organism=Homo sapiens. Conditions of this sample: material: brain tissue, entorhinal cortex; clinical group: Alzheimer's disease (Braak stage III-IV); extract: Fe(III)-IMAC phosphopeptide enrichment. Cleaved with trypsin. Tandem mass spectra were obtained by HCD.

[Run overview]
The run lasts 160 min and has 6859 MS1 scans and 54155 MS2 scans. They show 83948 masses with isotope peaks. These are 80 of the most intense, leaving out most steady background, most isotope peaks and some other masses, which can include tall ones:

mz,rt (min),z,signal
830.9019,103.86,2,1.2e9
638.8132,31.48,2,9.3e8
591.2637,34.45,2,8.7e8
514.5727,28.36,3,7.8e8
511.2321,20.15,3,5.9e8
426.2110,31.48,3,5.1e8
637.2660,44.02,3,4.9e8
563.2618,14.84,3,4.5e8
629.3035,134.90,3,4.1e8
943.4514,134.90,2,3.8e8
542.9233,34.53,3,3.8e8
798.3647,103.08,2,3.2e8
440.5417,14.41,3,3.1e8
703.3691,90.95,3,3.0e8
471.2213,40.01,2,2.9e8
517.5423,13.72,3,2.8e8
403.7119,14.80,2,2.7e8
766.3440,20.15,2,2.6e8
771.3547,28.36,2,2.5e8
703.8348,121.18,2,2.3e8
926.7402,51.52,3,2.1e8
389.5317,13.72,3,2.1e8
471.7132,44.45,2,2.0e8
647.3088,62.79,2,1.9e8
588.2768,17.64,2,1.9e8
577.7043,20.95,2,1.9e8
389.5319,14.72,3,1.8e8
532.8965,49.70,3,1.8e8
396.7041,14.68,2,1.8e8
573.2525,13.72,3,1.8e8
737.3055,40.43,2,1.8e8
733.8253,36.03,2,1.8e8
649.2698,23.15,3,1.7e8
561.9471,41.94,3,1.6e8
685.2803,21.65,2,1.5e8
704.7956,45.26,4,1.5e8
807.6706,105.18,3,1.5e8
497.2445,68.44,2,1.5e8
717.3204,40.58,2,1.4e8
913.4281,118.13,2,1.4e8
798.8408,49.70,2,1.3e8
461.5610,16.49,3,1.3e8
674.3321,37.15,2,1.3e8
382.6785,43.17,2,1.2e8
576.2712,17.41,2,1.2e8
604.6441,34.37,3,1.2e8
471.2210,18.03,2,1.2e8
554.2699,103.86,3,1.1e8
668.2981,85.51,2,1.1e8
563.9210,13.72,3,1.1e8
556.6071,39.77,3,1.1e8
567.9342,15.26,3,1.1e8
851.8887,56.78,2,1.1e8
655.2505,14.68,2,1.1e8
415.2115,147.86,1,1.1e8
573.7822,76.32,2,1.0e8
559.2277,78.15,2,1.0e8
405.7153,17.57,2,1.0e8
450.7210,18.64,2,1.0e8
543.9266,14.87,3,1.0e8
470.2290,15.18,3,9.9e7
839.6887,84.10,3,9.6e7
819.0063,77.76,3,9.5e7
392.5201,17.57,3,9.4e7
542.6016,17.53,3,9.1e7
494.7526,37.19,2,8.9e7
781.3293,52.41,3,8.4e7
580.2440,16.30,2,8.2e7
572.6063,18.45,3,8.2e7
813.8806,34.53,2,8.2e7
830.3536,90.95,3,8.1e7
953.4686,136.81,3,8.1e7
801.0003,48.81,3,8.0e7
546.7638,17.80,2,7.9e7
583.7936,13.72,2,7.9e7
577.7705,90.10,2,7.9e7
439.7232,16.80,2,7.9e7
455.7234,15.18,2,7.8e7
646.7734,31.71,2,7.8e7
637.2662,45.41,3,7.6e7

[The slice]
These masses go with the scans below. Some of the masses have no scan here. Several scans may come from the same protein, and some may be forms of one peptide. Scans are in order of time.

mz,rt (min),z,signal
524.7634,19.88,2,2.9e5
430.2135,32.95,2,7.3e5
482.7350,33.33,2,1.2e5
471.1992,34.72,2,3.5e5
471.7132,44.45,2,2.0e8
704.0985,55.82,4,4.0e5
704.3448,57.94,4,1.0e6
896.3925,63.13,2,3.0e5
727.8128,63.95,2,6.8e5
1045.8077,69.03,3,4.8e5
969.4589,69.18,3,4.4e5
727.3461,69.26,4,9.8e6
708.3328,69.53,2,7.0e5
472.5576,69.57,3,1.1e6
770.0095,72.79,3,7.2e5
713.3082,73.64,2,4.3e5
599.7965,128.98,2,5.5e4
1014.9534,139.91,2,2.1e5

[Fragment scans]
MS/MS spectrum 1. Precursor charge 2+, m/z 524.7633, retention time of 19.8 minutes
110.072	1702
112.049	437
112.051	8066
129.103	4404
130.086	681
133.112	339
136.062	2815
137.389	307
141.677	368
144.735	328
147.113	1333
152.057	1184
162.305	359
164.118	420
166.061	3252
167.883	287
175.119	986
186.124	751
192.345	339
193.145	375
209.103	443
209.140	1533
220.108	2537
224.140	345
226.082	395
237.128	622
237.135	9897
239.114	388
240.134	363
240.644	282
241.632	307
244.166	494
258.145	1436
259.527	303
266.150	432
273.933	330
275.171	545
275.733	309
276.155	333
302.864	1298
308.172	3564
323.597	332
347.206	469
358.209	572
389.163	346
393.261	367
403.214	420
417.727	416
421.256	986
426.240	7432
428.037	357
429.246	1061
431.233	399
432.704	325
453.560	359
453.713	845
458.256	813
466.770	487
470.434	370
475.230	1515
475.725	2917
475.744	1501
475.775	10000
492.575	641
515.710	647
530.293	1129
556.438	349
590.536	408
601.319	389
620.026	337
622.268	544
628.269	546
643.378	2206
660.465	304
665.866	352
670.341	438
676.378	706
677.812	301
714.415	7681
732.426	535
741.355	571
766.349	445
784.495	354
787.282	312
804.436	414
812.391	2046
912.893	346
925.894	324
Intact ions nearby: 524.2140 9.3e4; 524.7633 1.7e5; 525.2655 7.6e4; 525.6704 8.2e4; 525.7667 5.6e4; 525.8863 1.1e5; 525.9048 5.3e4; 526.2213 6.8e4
Call: no confident match

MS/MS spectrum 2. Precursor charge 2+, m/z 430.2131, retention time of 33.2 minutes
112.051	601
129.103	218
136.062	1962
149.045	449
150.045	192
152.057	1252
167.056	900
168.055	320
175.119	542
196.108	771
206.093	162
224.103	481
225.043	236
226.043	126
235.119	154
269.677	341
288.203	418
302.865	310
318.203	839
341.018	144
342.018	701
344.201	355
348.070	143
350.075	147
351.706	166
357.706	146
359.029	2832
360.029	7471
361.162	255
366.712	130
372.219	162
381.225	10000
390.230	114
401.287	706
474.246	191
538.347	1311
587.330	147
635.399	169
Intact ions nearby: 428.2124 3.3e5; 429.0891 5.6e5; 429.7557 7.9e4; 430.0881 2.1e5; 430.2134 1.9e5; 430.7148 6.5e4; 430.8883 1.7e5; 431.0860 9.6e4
Call: GS[+79.9663]PHLLR
Confidence in the match: secure, 99%
From: Transmembrane and coiled-coil domains protein 2 (TMCC2, O75069)
Fragment ions: 175.12 = y1; 224.10 = b3-H3PO4; 235.12 = int PH; 269.68 = y4^2; 288.20 = y2; 318.20 = y5^2; 361.16 = b4-H3PO4; 381.23 = prec-H3PO4^2; 401.29 = y3; 474.25 = b5-H3PO4; 538.35 = y4; 587.33 = b6-H3PO4; 635.40 = y5

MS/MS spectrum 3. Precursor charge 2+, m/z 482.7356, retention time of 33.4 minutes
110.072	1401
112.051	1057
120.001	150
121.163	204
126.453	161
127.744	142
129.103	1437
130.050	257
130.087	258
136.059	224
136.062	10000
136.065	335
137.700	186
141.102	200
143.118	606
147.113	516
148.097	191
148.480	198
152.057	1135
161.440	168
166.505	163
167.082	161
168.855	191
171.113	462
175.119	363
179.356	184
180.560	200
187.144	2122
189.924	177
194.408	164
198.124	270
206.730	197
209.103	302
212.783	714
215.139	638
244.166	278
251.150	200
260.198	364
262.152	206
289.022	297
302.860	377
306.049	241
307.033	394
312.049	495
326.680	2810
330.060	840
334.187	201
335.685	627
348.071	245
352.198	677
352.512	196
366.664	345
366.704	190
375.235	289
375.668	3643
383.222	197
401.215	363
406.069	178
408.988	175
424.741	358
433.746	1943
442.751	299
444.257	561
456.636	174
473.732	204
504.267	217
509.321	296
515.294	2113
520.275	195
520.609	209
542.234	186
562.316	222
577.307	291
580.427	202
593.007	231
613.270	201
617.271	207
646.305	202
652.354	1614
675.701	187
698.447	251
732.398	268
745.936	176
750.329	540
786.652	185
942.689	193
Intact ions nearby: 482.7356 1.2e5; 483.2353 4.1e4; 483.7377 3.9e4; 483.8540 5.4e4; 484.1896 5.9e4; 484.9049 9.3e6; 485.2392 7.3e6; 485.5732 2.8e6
Call: TLHAS[+79.9663]LSR
Confidence in the match: probable, 95%
From: Potassium/sodium hyperpolarization-activated cyclic nucleotide-gated channel 3 (HCN3, Q9P1Z3)
Fragment ions: 110.07 = Imm-H; 175.12 = y1; 187.14 = a2; 215.14 = b2; 262.15 = y2; 326.68 = y6-H3PO4^2; 334.19 = b3-H2O; 352.20 = b3; 366.66 = y6-H2O^2; 375.24 = y3; 375.67 = y6^2; 383.22 = y7-H3PO4^2; 433.75 = prec-H3PO4^2; 444.26 = y4-H3PO4; 473.73 = prec-H2O^2; 515.29 = y5-H3PO4; 542.23 = y4; 613.27 = y5; 652.35 = y6-H3PO4; 750.33 = y6

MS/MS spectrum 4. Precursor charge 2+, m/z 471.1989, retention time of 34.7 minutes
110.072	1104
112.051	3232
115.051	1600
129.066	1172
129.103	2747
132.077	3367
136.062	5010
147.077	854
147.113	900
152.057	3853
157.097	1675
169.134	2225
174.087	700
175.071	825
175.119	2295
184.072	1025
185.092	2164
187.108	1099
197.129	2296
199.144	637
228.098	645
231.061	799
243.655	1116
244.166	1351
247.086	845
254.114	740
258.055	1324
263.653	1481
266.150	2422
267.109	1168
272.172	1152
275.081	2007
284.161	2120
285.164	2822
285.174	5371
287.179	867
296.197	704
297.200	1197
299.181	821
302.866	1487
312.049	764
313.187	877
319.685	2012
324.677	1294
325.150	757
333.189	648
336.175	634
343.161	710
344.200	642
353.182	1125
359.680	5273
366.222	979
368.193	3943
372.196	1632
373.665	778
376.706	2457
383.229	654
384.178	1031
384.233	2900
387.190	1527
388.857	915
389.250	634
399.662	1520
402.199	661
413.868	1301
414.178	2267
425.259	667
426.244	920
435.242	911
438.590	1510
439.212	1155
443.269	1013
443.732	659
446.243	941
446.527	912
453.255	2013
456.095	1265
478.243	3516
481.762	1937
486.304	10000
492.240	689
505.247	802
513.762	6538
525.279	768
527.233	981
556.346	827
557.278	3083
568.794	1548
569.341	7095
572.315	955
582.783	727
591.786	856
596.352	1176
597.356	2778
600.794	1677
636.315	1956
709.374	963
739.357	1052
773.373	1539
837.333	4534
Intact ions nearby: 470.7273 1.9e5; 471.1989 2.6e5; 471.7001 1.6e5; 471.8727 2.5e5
Call: NC[+57.0215]T[+79.9663]PTLR
Confidence in the match: probable, 95%
From: Regulator of G-protein signaling 7 (RGS7, P49802)
Fragment ions: 175.12 = y1; 243.66 = y4^2; 247.09 = a2; 258.06 = b2-NH3; 275.08 = b2; 285.17 = y5-H3PO4^2; 389.25 = y3; 414.18 = y6^2; 456.10 = b3; 486.30 = y4; 569.34 = y5-H3PO4

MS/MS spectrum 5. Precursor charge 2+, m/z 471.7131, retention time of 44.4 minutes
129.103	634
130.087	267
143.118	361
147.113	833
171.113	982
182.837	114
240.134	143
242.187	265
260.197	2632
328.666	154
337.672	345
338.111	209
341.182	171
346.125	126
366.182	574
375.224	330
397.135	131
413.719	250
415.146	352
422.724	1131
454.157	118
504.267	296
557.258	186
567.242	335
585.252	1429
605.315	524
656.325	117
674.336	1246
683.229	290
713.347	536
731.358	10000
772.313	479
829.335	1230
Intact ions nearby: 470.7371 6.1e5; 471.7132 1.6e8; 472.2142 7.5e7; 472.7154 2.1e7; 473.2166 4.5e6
Call: GLS[+79.9663]TEDLK
Confidence in the match: favoured, 70%
Other possibilities: LGS[+79.9663]TEDLK (outside chance, 30%)
Two adjacent residues could be the other way round.
From: Peripheral plasma membrane protein CASK (CASK, O14936), if the peptide is right
Fragment ions, assuming the first: 129.10 = y1-H2O; 130.09 = y1-NH3; 143.12 = a2; 147.11 = y1; 171.11 = b2; 240.13 = b3-H3PO4; 242.19 = y2-H2O; 260.20 = y2; 337.67 = y6-H3PO4^2; 338.11 = b3; 341.18 = b4-H3PO4; 346.13 = int TED; 375.22 = y3; 422.72 = prec-H3PO4^2; 504.27 = y4; 585.25 = b6-H3PO4; 605.32 = y5; 674.34 = y6-H3PO4; 683.23 = b6; 772.31 = y6

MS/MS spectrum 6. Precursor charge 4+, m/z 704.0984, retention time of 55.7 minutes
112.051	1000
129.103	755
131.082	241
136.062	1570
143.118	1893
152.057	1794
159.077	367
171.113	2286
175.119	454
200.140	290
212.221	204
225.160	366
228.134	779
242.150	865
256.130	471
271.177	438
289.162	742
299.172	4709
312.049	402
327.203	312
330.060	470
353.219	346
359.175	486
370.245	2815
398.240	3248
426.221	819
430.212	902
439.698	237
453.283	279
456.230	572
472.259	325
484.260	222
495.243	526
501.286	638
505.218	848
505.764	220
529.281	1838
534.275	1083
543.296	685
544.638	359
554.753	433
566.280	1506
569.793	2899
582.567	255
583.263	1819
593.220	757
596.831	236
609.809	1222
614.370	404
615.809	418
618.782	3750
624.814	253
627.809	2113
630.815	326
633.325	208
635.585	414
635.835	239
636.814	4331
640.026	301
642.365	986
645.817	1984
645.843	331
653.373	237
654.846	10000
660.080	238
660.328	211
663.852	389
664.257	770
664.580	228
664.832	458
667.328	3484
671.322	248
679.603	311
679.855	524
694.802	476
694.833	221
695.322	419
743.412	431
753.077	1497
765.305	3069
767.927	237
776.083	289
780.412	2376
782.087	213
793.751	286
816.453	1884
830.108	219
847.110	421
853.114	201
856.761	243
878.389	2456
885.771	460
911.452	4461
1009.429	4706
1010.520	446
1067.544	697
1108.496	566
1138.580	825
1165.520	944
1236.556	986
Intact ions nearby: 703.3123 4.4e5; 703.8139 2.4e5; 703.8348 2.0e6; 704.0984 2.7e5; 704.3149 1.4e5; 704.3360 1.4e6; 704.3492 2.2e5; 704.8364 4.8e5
Call: ASSGSS[+79.9663]PNQASKPGATLASQPRPPVQGR
Confidence in the match: uncertain, 45%
Other possibilities: ASS[+79.9663]GSSPNQASKPGATLASQPRPPVQGR (outside chance, 20%); ASSGS[+79.9663]SPNQASKPGATLASQPRPPVQGR (outside chance, 20%)
Same sequence; the site is what is uncertain.
From: Synapsin-3 (SYN3, O14994)
Fragment ions, assuming the first: 131.08 = a2; 159.08 = b2; 175.12 = y1; 544.64 = y16^3; 596.83 = y11^2; 640.03 = y19^3; 653.37 = y6; 664.58 = y26^4; 664.83 = y26^4 13C; 679.60 = prec-H3PO4^4; 679.86 = prec-H3PO4^4 13C; 753.08 = y22^3; 767.93 = y15^2; 816.45 = y16^2; 856.76 = y25^3; 885.77 = y26^3

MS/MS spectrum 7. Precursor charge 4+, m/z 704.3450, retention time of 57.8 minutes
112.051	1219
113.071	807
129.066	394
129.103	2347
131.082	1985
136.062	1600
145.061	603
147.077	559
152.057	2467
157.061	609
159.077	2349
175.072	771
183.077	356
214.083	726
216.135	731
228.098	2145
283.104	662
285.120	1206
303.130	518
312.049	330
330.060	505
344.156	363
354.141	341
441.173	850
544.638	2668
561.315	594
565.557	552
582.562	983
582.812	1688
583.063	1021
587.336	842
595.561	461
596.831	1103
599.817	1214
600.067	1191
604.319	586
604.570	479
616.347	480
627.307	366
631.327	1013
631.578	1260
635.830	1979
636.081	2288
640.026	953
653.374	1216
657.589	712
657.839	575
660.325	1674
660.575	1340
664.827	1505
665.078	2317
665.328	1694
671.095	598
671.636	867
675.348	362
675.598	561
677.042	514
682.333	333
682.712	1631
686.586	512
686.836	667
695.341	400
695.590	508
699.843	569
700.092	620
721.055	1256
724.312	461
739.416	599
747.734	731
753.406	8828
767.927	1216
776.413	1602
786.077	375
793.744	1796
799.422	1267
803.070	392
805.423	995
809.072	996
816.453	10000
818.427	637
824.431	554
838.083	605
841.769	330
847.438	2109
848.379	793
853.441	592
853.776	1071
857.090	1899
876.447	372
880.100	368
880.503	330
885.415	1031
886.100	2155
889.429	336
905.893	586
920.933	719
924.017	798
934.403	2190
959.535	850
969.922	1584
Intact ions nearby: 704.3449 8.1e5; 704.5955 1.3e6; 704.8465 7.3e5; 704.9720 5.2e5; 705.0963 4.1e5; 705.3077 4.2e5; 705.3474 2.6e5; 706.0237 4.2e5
Call: ASSGSS[+79.9663]PN[+0.9840]QASKPGATLASQPRPPVQGR
Confidence in the match: favoured, 65%
Other possibilities: ASSGSS[+79.9663]PNQ[+0.9840]ASKPGATLASQPRPPVQGR (outside chance, 15%); ASSGSS[+79.9663]PNQASKPGATLASQPRPPVQGR picked at isotope +1 (outside chance, 5%)
Deamidation and a 13C precursor both add about 1 Da.
From: Synapsin-3 (SYN3, O14994)
Fragment ions, assuming the first: 129.07 = int GA; 131.08 = a2; 145.06 = int SG; 147.08 = int SS-CO; 157.06 = int SS-H2O; 159.08 = b2; 175.07 = int SS; 216.14 = int SK; 228.10 = b3-H2O; 285.12 = b4-H2O; 303.13 = b4; 544.64 = y16^3; 561.32 = y10^2; 587.34 = y17^3; 596.83 = y11^2; 616.35 = y18^3; 627.31 = int PN[+0.9840]QASK; 640.03 = y19^3; 653.37 = y6; 664.83 = y26^4; 665.08 = y26^4 13C; 665.33 = y26^4 13C2; 682.71 = y20^3; 686.59 = y27^4; 686.84 = y27^4 13C; 699.84 = prec-H2O^4; 700.09 = prec-NH3^4; 721.06 = y21^3; 739.42 = y14^2; 753.41 = y22^3; 767.93 = y15^2; 809.07 = y23^3; 816.45 = y16^2; 838.08 = y24^3; 857.09 = y25^3; 880.50 = y17^2; 886.10 = y26^3; 924.02 = y18^2; 959.54 = y19^2

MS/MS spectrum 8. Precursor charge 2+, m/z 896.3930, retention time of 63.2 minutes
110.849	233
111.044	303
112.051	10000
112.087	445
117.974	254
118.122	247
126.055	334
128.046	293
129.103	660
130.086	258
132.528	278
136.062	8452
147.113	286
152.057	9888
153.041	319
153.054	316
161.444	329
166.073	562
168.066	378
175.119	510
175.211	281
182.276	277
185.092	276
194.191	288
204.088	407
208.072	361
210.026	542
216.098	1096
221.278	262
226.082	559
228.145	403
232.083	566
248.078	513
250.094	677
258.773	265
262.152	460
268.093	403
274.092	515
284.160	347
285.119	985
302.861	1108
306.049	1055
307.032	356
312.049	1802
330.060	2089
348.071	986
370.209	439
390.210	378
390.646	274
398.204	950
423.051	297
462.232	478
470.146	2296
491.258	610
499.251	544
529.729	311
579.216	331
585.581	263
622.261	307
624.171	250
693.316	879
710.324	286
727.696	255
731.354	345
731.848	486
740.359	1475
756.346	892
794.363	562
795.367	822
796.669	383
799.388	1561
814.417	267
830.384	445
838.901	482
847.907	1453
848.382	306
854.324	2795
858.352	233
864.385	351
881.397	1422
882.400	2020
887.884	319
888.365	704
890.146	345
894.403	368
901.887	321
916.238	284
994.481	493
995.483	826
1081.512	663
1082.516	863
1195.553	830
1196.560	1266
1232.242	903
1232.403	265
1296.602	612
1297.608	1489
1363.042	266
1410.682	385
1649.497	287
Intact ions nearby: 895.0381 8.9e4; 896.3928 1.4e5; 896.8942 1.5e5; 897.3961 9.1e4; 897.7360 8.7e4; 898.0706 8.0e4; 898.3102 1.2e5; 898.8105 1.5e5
Call: SQS[+79.9663]LTNSLSTSDTSQR
Confidence in the match: favoured, 75%
Other possibilities: S[+79.9663]QSLTNSLSTSDTSQR (outside chance, 10%)
Same sequence; the site is what is uncertain.
From: Synapsin-3 (SYN3, O14994)
Fragment ions, assuming the first: 112.09 = Imm-R-NH3; 175.12 = y1; 216.10 = b2; 285.12 = b3-H3PO4; 390.21 = y3; 398.20 = b4-H3PO4; 491.26 = y4; 499.25 = b5-H3PO4; 579.22 = b5-H2O; 693.32 = y6; 794.36 = y7; 881.40 = y8; 887.88 = prec-NH3^2; 994.48 = y9; 1081.51 = y10; 1082.52 = y10 13C; 1195.55 = y11; 1296.60 = y12

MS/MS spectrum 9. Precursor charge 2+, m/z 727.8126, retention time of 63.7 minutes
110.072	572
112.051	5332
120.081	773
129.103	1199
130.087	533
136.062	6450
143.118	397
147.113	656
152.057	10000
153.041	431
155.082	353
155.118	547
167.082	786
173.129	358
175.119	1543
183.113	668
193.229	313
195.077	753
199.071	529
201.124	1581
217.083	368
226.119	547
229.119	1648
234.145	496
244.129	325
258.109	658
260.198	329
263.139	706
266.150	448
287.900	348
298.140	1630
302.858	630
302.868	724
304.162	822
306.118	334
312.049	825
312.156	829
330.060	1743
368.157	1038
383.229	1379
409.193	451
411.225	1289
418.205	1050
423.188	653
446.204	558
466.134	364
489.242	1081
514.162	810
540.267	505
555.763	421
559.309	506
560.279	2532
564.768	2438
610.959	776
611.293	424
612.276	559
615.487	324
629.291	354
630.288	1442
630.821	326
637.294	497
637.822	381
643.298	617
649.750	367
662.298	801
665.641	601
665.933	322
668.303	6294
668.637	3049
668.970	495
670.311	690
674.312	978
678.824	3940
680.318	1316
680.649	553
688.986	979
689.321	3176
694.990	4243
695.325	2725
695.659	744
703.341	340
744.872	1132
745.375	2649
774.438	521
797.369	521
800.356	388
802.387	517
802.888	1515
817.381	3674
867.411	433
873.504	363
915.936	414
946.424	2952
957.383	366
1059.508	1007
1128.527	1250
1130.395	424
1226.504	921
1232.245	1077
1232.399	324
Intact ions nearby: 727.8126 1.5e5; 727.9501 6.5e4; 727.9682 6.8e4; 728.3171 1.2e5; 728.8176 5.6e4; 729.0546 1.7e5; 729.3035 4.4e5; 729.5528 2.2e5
Call: VES[+79.9663]LEQEAANER
Confidence in the match: secure, 99%
From: Amyloid-beta precursor protein (APP, P05067)
Fragment ions: 175.12 = y1; 201.12 = a2; 229.12 = b2; 298.14 = b3-H3PO4; 304.16 = y2; 409.19 = y7^2; 411.23 = b4-H3PO4; 418.21 = y3; 489.24 = y4; 540.27 = b5-H3PO4; 560.28 = y5; 564.77 = y10-H3PO4^2; 629.29 = y11-H3PO4^2; 678.82 = prec-H3PO4^2; 689.32 = y6; 797.37 = b7-H3PO4; 800.36 = y7-NH3; 817.38 = y7; 946.42 = y8; 1059.51 = y9; 1128.53 = y10-H3PO4; 1226.50 = y10

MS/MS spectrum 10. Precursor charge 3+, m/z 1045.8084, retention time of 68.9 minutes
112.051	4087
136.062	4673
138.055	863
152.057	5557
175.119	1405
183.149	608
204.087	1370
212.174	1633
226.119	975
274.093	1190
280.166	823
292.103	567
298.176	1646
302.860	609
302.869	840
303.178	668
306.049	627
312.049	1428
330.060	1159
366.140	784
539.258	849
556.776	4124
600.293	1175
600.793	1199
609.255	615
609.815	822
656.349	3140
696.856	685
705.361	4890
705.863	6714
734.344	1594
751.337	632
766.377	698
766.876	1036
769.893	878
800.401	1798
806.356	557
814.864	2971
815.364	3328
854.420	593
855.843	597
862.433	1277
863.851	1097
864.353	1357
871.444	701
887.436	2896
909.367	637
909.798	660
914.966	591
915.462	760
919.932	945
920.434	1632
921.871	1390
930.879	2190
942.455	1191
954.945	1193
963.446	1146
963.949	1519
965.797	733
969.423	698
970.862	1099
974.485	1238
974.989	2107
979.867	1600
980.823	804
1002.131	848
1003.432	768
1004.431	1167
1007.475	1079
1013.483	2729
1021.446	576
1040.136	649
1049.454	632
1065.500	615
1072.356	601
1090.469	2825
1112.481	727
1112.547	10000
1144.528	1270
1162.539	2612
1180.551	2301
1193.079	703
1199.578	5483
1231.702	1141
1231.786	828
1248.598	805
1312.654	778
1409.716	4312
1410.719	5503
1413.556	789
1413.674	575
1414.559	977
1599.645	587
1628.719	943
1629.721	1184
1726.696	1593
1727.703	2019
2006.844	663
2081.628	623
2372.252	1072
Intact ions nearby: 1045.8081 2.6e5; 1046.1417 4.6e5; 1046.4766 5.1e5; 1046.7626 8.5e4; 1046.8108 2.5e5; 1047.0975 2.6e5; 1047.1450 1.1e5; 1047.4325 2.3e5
Call: SGS[+79.9663]PSQQRLS[+79.9663]PQGQQPLSPQSGSPQQQR
Confidence in the match: uncertain, 50%
Other possibilities: SGSPS[+79.9663]QQRLS[+79.9663]PQGQQPLSPQSGSPQQQR (outside chance, 20%); S[+79.9663]GSPSQQRLS[+79.9663]PQGQQPLSPQSGSPQQQR (outside chance, 10%)
Same sequence; the site is what is uncertain.
From: Synapsin-3 (SYN3, O14994), if the peptide is right
Fragment ions, assuming the first: 175.12 = y1; 280.17 = int PLS-H2O; 298.18 = int PLS; 303.18 = y2; 539.26 = int PQGQQ; 556.78 = y10^2; 600.29 = y11^2; 600.79 = y11^2 13C; 656.35 = y5; 705.36 = y13^2; 705.86 = y13^2 13C; 800.40 = y7; 814.86 = b15-H3PO4^2; 815.36 = b15-H3PO4^2 13C; 863.85 = b15^2; 864.35 = b15^2 13C; 887.44 = y8; 919.93 = b17-H3PO4^2; 920.43 = b17-H3PO4^2 13C; 963.45 = b18-H3PO4^2; 963.95 = b18-H3PO4^2 13C; 974.49 = y18^2; 974.99 = y18^2 13C; 1003.43 = b9-H2O; 1021.45 = b9; 1040.14 = prec-NH3^3; 1090.47 = b10-H3PO4; 1112.55 = y10; 1199.58 = y11; 1312.65 = y12; 1409.72 = y13; 1410.72 = y13 13C; 1413.56 = b12; 1414.56 = b12 13C; 1628.72 = b15-H3PO4; 1629.72 = b15-H3PO4 13C; 1726.70 = b15; 1727.70 = b15 13C; 2006.84 = b18-NH3

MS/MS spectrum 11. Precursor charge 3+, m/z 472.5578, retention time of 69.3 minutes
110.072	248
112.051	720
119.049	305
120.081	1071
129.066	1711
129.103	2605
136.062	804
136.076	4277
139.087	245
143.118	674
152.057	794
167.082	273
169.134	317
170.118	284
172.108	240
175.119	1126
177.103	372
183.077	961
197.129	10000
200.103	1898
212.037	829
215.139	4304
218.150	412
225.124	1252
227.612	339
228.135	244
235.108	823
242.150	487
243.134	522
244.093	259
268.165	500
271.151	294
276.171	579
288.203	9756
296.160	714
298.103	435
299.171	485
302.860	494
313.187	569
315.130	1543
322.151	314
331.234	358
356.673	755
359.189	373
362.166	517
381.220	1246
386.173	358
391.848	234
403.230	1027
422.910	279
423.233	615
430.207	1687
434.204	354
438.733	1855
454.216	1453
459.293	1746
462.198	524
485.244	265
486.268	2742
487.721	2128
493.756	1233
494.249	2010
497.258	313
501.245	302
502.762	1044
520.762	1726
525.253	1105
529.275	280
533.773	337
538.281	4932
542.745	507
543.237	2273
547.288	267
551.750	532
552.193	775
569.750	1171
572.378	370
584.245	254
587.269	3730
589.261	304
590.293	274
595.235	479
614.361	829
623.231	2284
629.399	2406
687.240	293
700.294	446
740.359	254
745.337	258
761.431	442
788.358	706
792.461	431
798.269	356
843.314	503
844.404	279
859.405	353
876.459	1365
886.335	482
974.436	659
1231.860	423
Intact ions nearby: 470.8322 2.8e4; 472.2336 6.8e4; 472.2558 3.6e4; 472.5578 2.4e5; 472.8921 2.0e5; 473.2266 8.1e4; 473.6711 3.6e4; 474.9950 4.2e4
Call: EIAQDFKT[+79.9663]DLR
Confidence in the match: secure, 99%
From: Histone H3.3 (H3-3A, P84243) (or a close relative)
Fragment ions: 120.08 = Imm-F; 172.11 = int AQ-CO; 175.12 = y1; 200.10 = int AQ; 215.14 = a2; 225.12 = b2-H2O; 243.13 = b2; 244.09 = int QD; 276.17 = int FK; 288.20 = y2; 296.16 = b3-H2O; 313.19 = int IAQ; 315.13 = int AQD; 356.67 = y5^2; 381.22 = y6-H3PO4^2; 391.85 = y9^3; 403.23 = y3; 430.21 = y6^2; 438.73 = y7-H3PO4^2; 462.20 = int AQDF; 486.27 = y4-H3PO4; 487.72 = y7^2; 502.76 = y8-H3PO4^2; 538.28 = y9-H3PO4^2; 542.75 = y8-H2O^2; 543.24 = y8-NH3^2; 551.75 = y8^2; 584.25 = y4; 587.27 = y9^2; 614.36 = y5-H3PO4; 761.43 = y6-H3PO4; 859.41 = y6; 876.46 = y7-H3PO4; 974.44 = y7

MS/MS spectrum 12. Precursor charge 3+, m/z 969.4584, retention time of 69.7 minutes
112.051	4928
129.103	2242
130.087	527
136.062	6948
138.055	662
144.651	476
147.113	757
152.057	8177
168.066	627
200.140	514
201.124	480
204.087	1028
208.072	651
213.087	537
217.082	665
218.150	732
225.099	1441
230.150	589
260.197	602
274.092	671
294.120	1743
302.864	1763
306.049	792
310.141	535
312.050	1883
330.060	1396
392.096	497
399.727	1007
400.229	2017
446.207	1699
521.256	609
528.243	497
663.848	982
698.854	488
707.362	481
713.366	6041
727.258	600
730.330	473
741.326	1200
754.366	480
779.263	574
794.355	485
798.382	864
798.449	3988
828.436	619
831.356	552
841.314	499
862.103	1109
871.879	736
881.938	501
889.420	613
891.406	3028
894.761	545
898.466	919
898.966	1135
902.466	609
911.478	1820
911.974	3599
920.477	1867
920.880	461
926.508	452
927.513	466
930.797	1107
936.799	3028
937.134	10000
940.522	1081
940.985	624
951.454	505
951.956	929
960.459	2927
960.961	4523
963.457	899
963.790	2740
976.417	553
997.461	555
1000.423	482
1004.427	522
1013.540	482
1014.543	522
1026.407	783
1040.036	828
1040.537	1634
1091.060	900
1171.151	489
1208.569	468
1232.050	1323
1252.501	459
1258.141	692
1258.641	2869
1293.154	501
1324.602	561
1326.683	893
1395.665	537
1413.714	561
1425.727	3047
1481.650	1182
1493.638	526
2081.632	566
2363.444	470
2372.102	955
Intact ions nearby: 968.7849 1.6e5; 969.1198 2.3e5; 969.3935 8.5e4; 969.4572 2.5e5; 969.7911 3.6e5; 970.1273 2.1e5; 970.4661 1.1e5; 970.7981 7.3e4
Call: SHS[+79.9663]PTHTPTPETKPPTEDELQQQIK
Confidence in the match: probable, 85%
From: Regulator of G-protein signaling 7 (RGS7, P49802)
Fragment ions: 129.10 = y1-H2O; 130.09 = y1-NH3; 147.11 = y1; 225.10 = b2; 260.20 = y2; 294.12 = b3-H3PO4; 392.10 = b3; 713.37 = y12^2; 727.26 = b6; 730.33 = b7-H3PO4; 741.33 = b13^2; 894.76 = y23^3; 936.80 = prec-H3PO4^3; 940.99 = y16^2; 963.46 = prec-H2O^3; 963.79 = prec-NH3^3; 1026.41 = b9; 1040.04 = y18^2; 1040.54 = y18^2 13C; 1252.50 = b11; 1258.14 = y22^2; 1425.73 = y12; 1481.65 = b13

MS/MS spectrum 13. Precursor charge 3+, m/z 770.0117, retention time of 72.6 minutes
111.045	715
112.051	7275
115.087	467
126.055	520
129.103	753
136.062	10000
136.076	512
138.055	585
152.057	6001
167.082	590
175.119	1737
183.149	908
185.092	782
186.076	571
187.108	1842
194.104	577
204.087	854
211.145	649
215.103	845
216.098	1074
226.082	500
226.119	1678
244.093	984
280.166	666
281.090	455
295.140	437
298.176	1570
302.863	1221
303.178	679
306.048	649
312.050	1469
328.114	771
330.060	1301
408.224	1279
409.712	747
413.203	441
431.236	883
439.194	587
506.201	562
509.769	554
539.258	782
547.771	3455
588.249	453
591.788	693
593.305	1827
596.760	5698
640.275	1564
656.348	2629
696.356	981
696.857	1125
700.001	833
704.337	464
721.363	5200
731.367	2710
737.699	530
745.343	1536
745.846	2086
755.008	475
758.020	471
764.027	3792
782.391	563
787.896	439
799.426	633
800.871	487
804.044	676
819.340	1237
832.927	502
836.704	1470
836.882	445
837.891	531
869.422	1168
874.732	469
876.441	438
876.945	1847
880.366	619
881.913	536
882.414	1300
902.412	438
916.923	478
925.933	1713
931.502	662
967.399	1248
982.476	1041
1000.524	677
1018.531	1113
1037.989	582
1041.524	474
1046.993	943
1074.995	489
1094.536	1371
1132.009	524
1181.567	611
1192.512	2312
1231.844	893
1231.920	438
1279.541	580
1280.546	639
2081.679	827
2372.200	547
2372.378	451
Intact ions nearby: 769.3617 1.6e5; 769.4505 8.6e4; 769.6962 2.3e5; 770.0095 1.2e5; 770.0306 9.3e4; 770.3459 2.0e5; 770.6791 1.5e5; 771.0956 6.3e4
Call: LS[+79.9663]PQGQQPLSPQSGS[+79.9663]PQQQR
Confidence in the match: secure, 99%
From: Synapsin-3 (SYN3, O14994)
Fragment ions: 175.12 = y1; 280.17 = b3-H3PO4; 281.09 = b2; 298.18 = int PLS; 303.18 = y2; 408.22 = b4-H3PO4; 431.24 = y3; 506.20 = b4; 539.26 = int PQGQQ; 547.77 = y10-H3PO4^2; 588.25 = y10-NH3^2; 593.31 = b6-H3PO4; 596.76 = y10^2; 640.28 = y11^2; 656.35 = y5; 696.36 = y13-H3PO4^2; 696.86 = y13-H3PO4^2 13C; 721.36 = b7-H3PO4; 745.34 = y13^2; 745.85 = y13^2 13C; 782.39 = y7-H3PO4; 819.34 = b7; 869.42 = y8-H3PO4; 880.37 = y7; 931.50 = b9-H3PO4; 967.40 = y8; 1018.53 = b10-H3PO4; 1094.54 = y10-H3PO4; 1181.57 = y11-H3PO4; 1192.51 = y10; 1279.54 = y11; 1280.55 = y11 13C

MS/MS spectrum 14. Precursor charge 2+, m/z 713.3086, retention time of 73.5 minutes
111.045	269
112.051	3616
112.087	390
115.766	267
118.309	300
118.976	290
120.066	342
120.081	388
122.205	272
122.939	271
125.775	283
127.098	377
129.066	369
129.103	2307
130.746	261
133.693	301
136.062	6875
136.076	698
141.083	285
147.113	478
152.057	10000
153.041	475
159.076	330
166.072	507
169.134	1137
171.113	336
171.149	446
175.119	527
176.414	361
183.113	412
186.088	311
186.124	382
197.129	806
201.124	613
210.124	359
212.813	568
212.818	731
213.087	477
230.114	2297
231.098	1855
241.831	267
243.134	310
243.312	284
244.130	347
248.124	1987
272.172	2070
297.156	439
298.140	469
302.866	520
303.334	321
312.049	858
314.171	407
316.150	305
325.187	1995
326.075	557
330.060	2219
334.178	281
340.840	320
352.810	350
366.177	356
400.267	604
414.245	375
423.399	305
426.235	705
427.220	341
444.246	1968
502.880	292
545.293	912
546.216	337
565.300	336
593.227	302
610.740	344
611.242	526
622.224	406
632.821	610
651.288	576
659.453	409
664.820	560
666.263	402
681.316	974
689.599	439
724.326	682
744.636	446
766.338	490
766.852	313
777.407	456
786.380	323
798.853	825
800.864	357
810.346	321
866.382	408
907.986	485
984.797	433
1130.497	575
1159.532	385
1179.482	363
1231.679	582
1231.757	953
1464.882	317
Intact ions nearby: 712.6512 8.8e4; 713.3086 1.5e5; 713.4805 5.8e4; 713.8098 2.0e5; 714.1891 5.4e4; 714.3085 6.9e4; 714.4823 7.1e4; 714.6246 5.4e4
Call: ASS[+79.9663]PAQC[+57.0215]VTPVQT
Confidence in the match: probable, 95%
From: Phosphatidylinositol-3,5-bisphosphate 3-phosphatase MTMR2 (MTMR2, Q13614)
Fragment ions: 120.07 = y1; 159.08 = b2; 230.11 = y2-H2O; 231.10 = y2-NH3; 248.12 = y2; 326.08 = b3; 426.24 = y4-H2O; 427.22 = y4-NH3; 444.25 = y4; 545.29 = y5; 622.22 = b6; 786.38 = y7-H2O

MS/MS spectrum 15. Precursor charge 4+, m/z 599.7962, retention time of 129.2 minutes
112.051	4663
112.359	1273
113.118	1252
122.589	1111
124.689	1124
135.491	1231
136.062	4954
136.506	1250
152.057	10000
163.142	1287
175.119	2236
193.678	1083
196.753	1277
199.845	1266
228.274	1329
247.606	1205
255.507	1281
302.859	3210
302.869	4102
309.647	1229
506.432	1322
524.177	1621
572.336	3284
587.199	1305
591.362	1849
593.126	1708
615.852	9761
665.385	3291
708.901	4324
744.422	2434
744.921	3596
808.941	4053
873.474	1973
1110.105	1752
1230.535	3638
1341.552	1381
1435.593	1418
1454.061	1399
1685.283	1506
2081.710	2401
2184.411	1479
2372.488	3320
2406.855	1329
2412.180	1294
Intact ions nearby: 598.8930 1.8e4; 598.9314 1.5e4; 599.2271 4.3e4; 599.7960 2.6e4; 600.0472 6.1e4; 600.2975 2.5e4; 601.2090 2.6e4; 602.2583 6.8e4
Call: TSS[+79.9663]PAQGAEASVSALRPDLGFVR
Confidence in the match: uncertain, 50%
Other possibilities: TS[+79.9663]SPAQGAEASVSALRPDLGFVR (outside chance, 25%); T[+79.9663]SSPAQGAEASVSALRPDLGFVR (outside chance, 15%)
Same sequence; the site is what is uncertain.
From: Plasmolipin (PLLP, Q9Y342)
Fragment ions, assuming the first: 175.12 = y1; 524.18 = b5; 572.34 = y10^2; 591.36 = y5; 615.85 = y11^2; 665.39 = y12^2; 708.90 = y13^2; 744.42 = y14^2; 744.92 = y14^2 13C; 808.94 = y15^2

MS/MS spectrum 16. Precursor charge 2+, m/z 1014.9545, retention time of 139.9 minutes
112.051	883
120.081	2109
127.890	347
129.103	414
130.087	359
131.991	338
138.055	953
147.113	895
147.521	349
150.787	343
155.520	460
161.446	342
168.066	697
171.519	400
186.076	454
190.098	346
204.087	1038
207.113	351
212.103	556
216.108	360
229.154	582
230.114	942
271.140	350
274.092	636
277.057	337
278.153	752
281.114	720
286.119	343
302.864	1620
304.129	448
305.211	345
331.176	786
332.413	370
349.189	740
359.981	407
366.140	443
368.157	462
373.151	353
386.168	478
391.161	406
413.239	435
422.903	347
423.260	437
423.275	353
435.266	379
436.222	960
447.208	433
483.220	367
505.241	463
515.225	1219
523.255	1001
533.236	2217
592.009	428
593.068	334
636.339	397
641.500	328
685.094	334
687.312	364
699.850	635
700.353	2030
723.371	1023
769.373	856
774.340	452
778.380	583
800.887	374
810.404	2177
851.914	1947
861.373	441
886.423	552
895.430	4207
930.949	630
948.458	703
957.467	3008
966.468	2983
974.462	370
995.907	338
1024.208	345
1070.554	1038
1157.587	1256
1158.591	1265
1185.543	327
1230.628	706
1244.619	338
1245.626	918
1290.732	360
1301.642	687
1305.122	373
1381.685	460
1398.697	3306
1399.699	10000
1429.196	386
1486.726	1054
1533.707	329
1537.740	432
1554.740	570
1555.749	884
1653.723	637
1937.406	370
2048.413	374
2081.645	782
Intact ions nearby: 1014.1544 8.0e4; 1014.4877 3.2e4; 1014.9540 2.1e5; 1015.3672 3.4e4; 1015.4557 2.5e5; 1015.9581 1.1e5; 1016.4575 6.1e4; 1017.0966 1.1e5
Call: AASFSS[+79.9663]PGSSLFSSLSSAMK
Confidence in the match: favoured, 70%
Other possibilities: AASFS[+79.9663]SPGSSLFSSLSSAMK (outside chance, 30%)
Same sequence; the site is what is uncertain.
From: Synapsin-3 (SYN3, O14994)
Fragment ions, assuming the first: 120.08 = Imm-F; 129.10 = y1-H2O; 130.09 = y1-NH3; 147.11 = y1; 212.10 = b3-H2O; 230.11 = b3; 278.15 = y2; 349.19 = y3; 436.22 = y4; 505.24 = y5-H2O; 523.26 = y5; 533.24 = b6-H3PO4; 636.34 = y6; 687.31 = b8-H3PO4; 699.85 = y14^2; 723.37 = y7; 774.34 = b9-H3PO4; 810.40 = y8; 861.37 = b10-H3PO4; 957.47 = y9; 974.46 = b11-H3PO4; 1070.55 = y10; 1157.59 = y11; 1158.59 = y11 13C; 1244.62 = y12; 1301.64 = y13; 1398.70 = y14; 1554.74 = y16-H3PO4; 1555.75 = y16-H3PO4 13C

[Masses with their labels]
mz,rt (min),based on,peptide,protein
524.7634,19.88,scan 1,not assigned,-
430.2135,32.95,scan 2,GS[+79.9663]PHLLR,TMCC2
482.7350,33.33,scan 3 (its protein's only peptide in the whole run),TLHAS[+79.9663]LSR,HCN3 (rests on one peptide)
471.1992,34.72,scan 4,NC[+57.0215]T[+79.9663]PTLR,RGS7
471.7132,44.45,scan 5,GLS[+79.9663]TEDLK (uncertain),"CASK, if the peptide is right"
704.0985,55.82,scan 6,ASSGSS[+79.9663]PNQASKPGATLASQPRPPVQGR (site uncertain),SYN3
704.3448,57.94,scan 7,ASSGSS[+79.9663]PN[+0.9840]QASKPGATLASQPRPPVQGR (uncertain),SYN3
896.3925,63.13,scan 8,SQS[+79.9663]LTNSLSTSDTSQR (site uncertain),SYN3
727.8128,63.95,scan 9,VES[+79.9663]LEQEAANER,APP
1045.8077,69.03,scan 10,SGS[+79.9663]PSQQRLS[+79.9663]PQGQQPLSPQSGSPQQQR (only a guess),"SYN3, if the peptide is right"
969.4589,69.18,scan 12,SHS[+79.9663]PTHTPTPETKPPTEDELQQQIK,RGS7
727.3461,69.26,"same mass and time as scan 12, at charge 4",SHS[+79.9663]PTHTPTPETKPPTEDELQQQIK,RGS7
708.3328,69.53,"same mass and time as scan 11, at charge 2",EIAQDFKT[+79.9663]DLR,H3-3A (or a close relative)
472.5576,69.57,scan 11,EIAQDFKT[+79.9663]DLR,H3-3A (or a close relative)
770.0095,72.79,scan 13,LS[+79.9663]PQGQQPLSPQSGS[+79.9663]PQQQR,SYN3
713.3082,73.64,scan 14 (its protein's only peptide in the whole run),ASS[+79.9663]PAQC[+57.0215]VTPVQT,MTMR2 (rests on one peptide)
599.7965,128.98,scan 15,TSS[+79.9663]PAQGAEASVSALRPDLGFVR (site uncertain),PLLP
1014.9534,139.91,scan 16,AASFSS[+79.9663]PGSSLFSSLSSAMK (site uncertain),SYN3

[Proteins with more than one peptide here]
- Scans 4 and 12: 2 peptides of Regulator of G-protein signaling 7 (RGS7, P49802). These scans cover residues 239-263 and 483-489 of its 495 residues.
- Scans 6, 7, 8, 13 and 16: 4 peptides of Synapsin-3 (SYN3, O14994). These scans cover residues 49-68, 461-480, 490-517 and 539-554 of its 580 residues. Scan 10 may belong here too.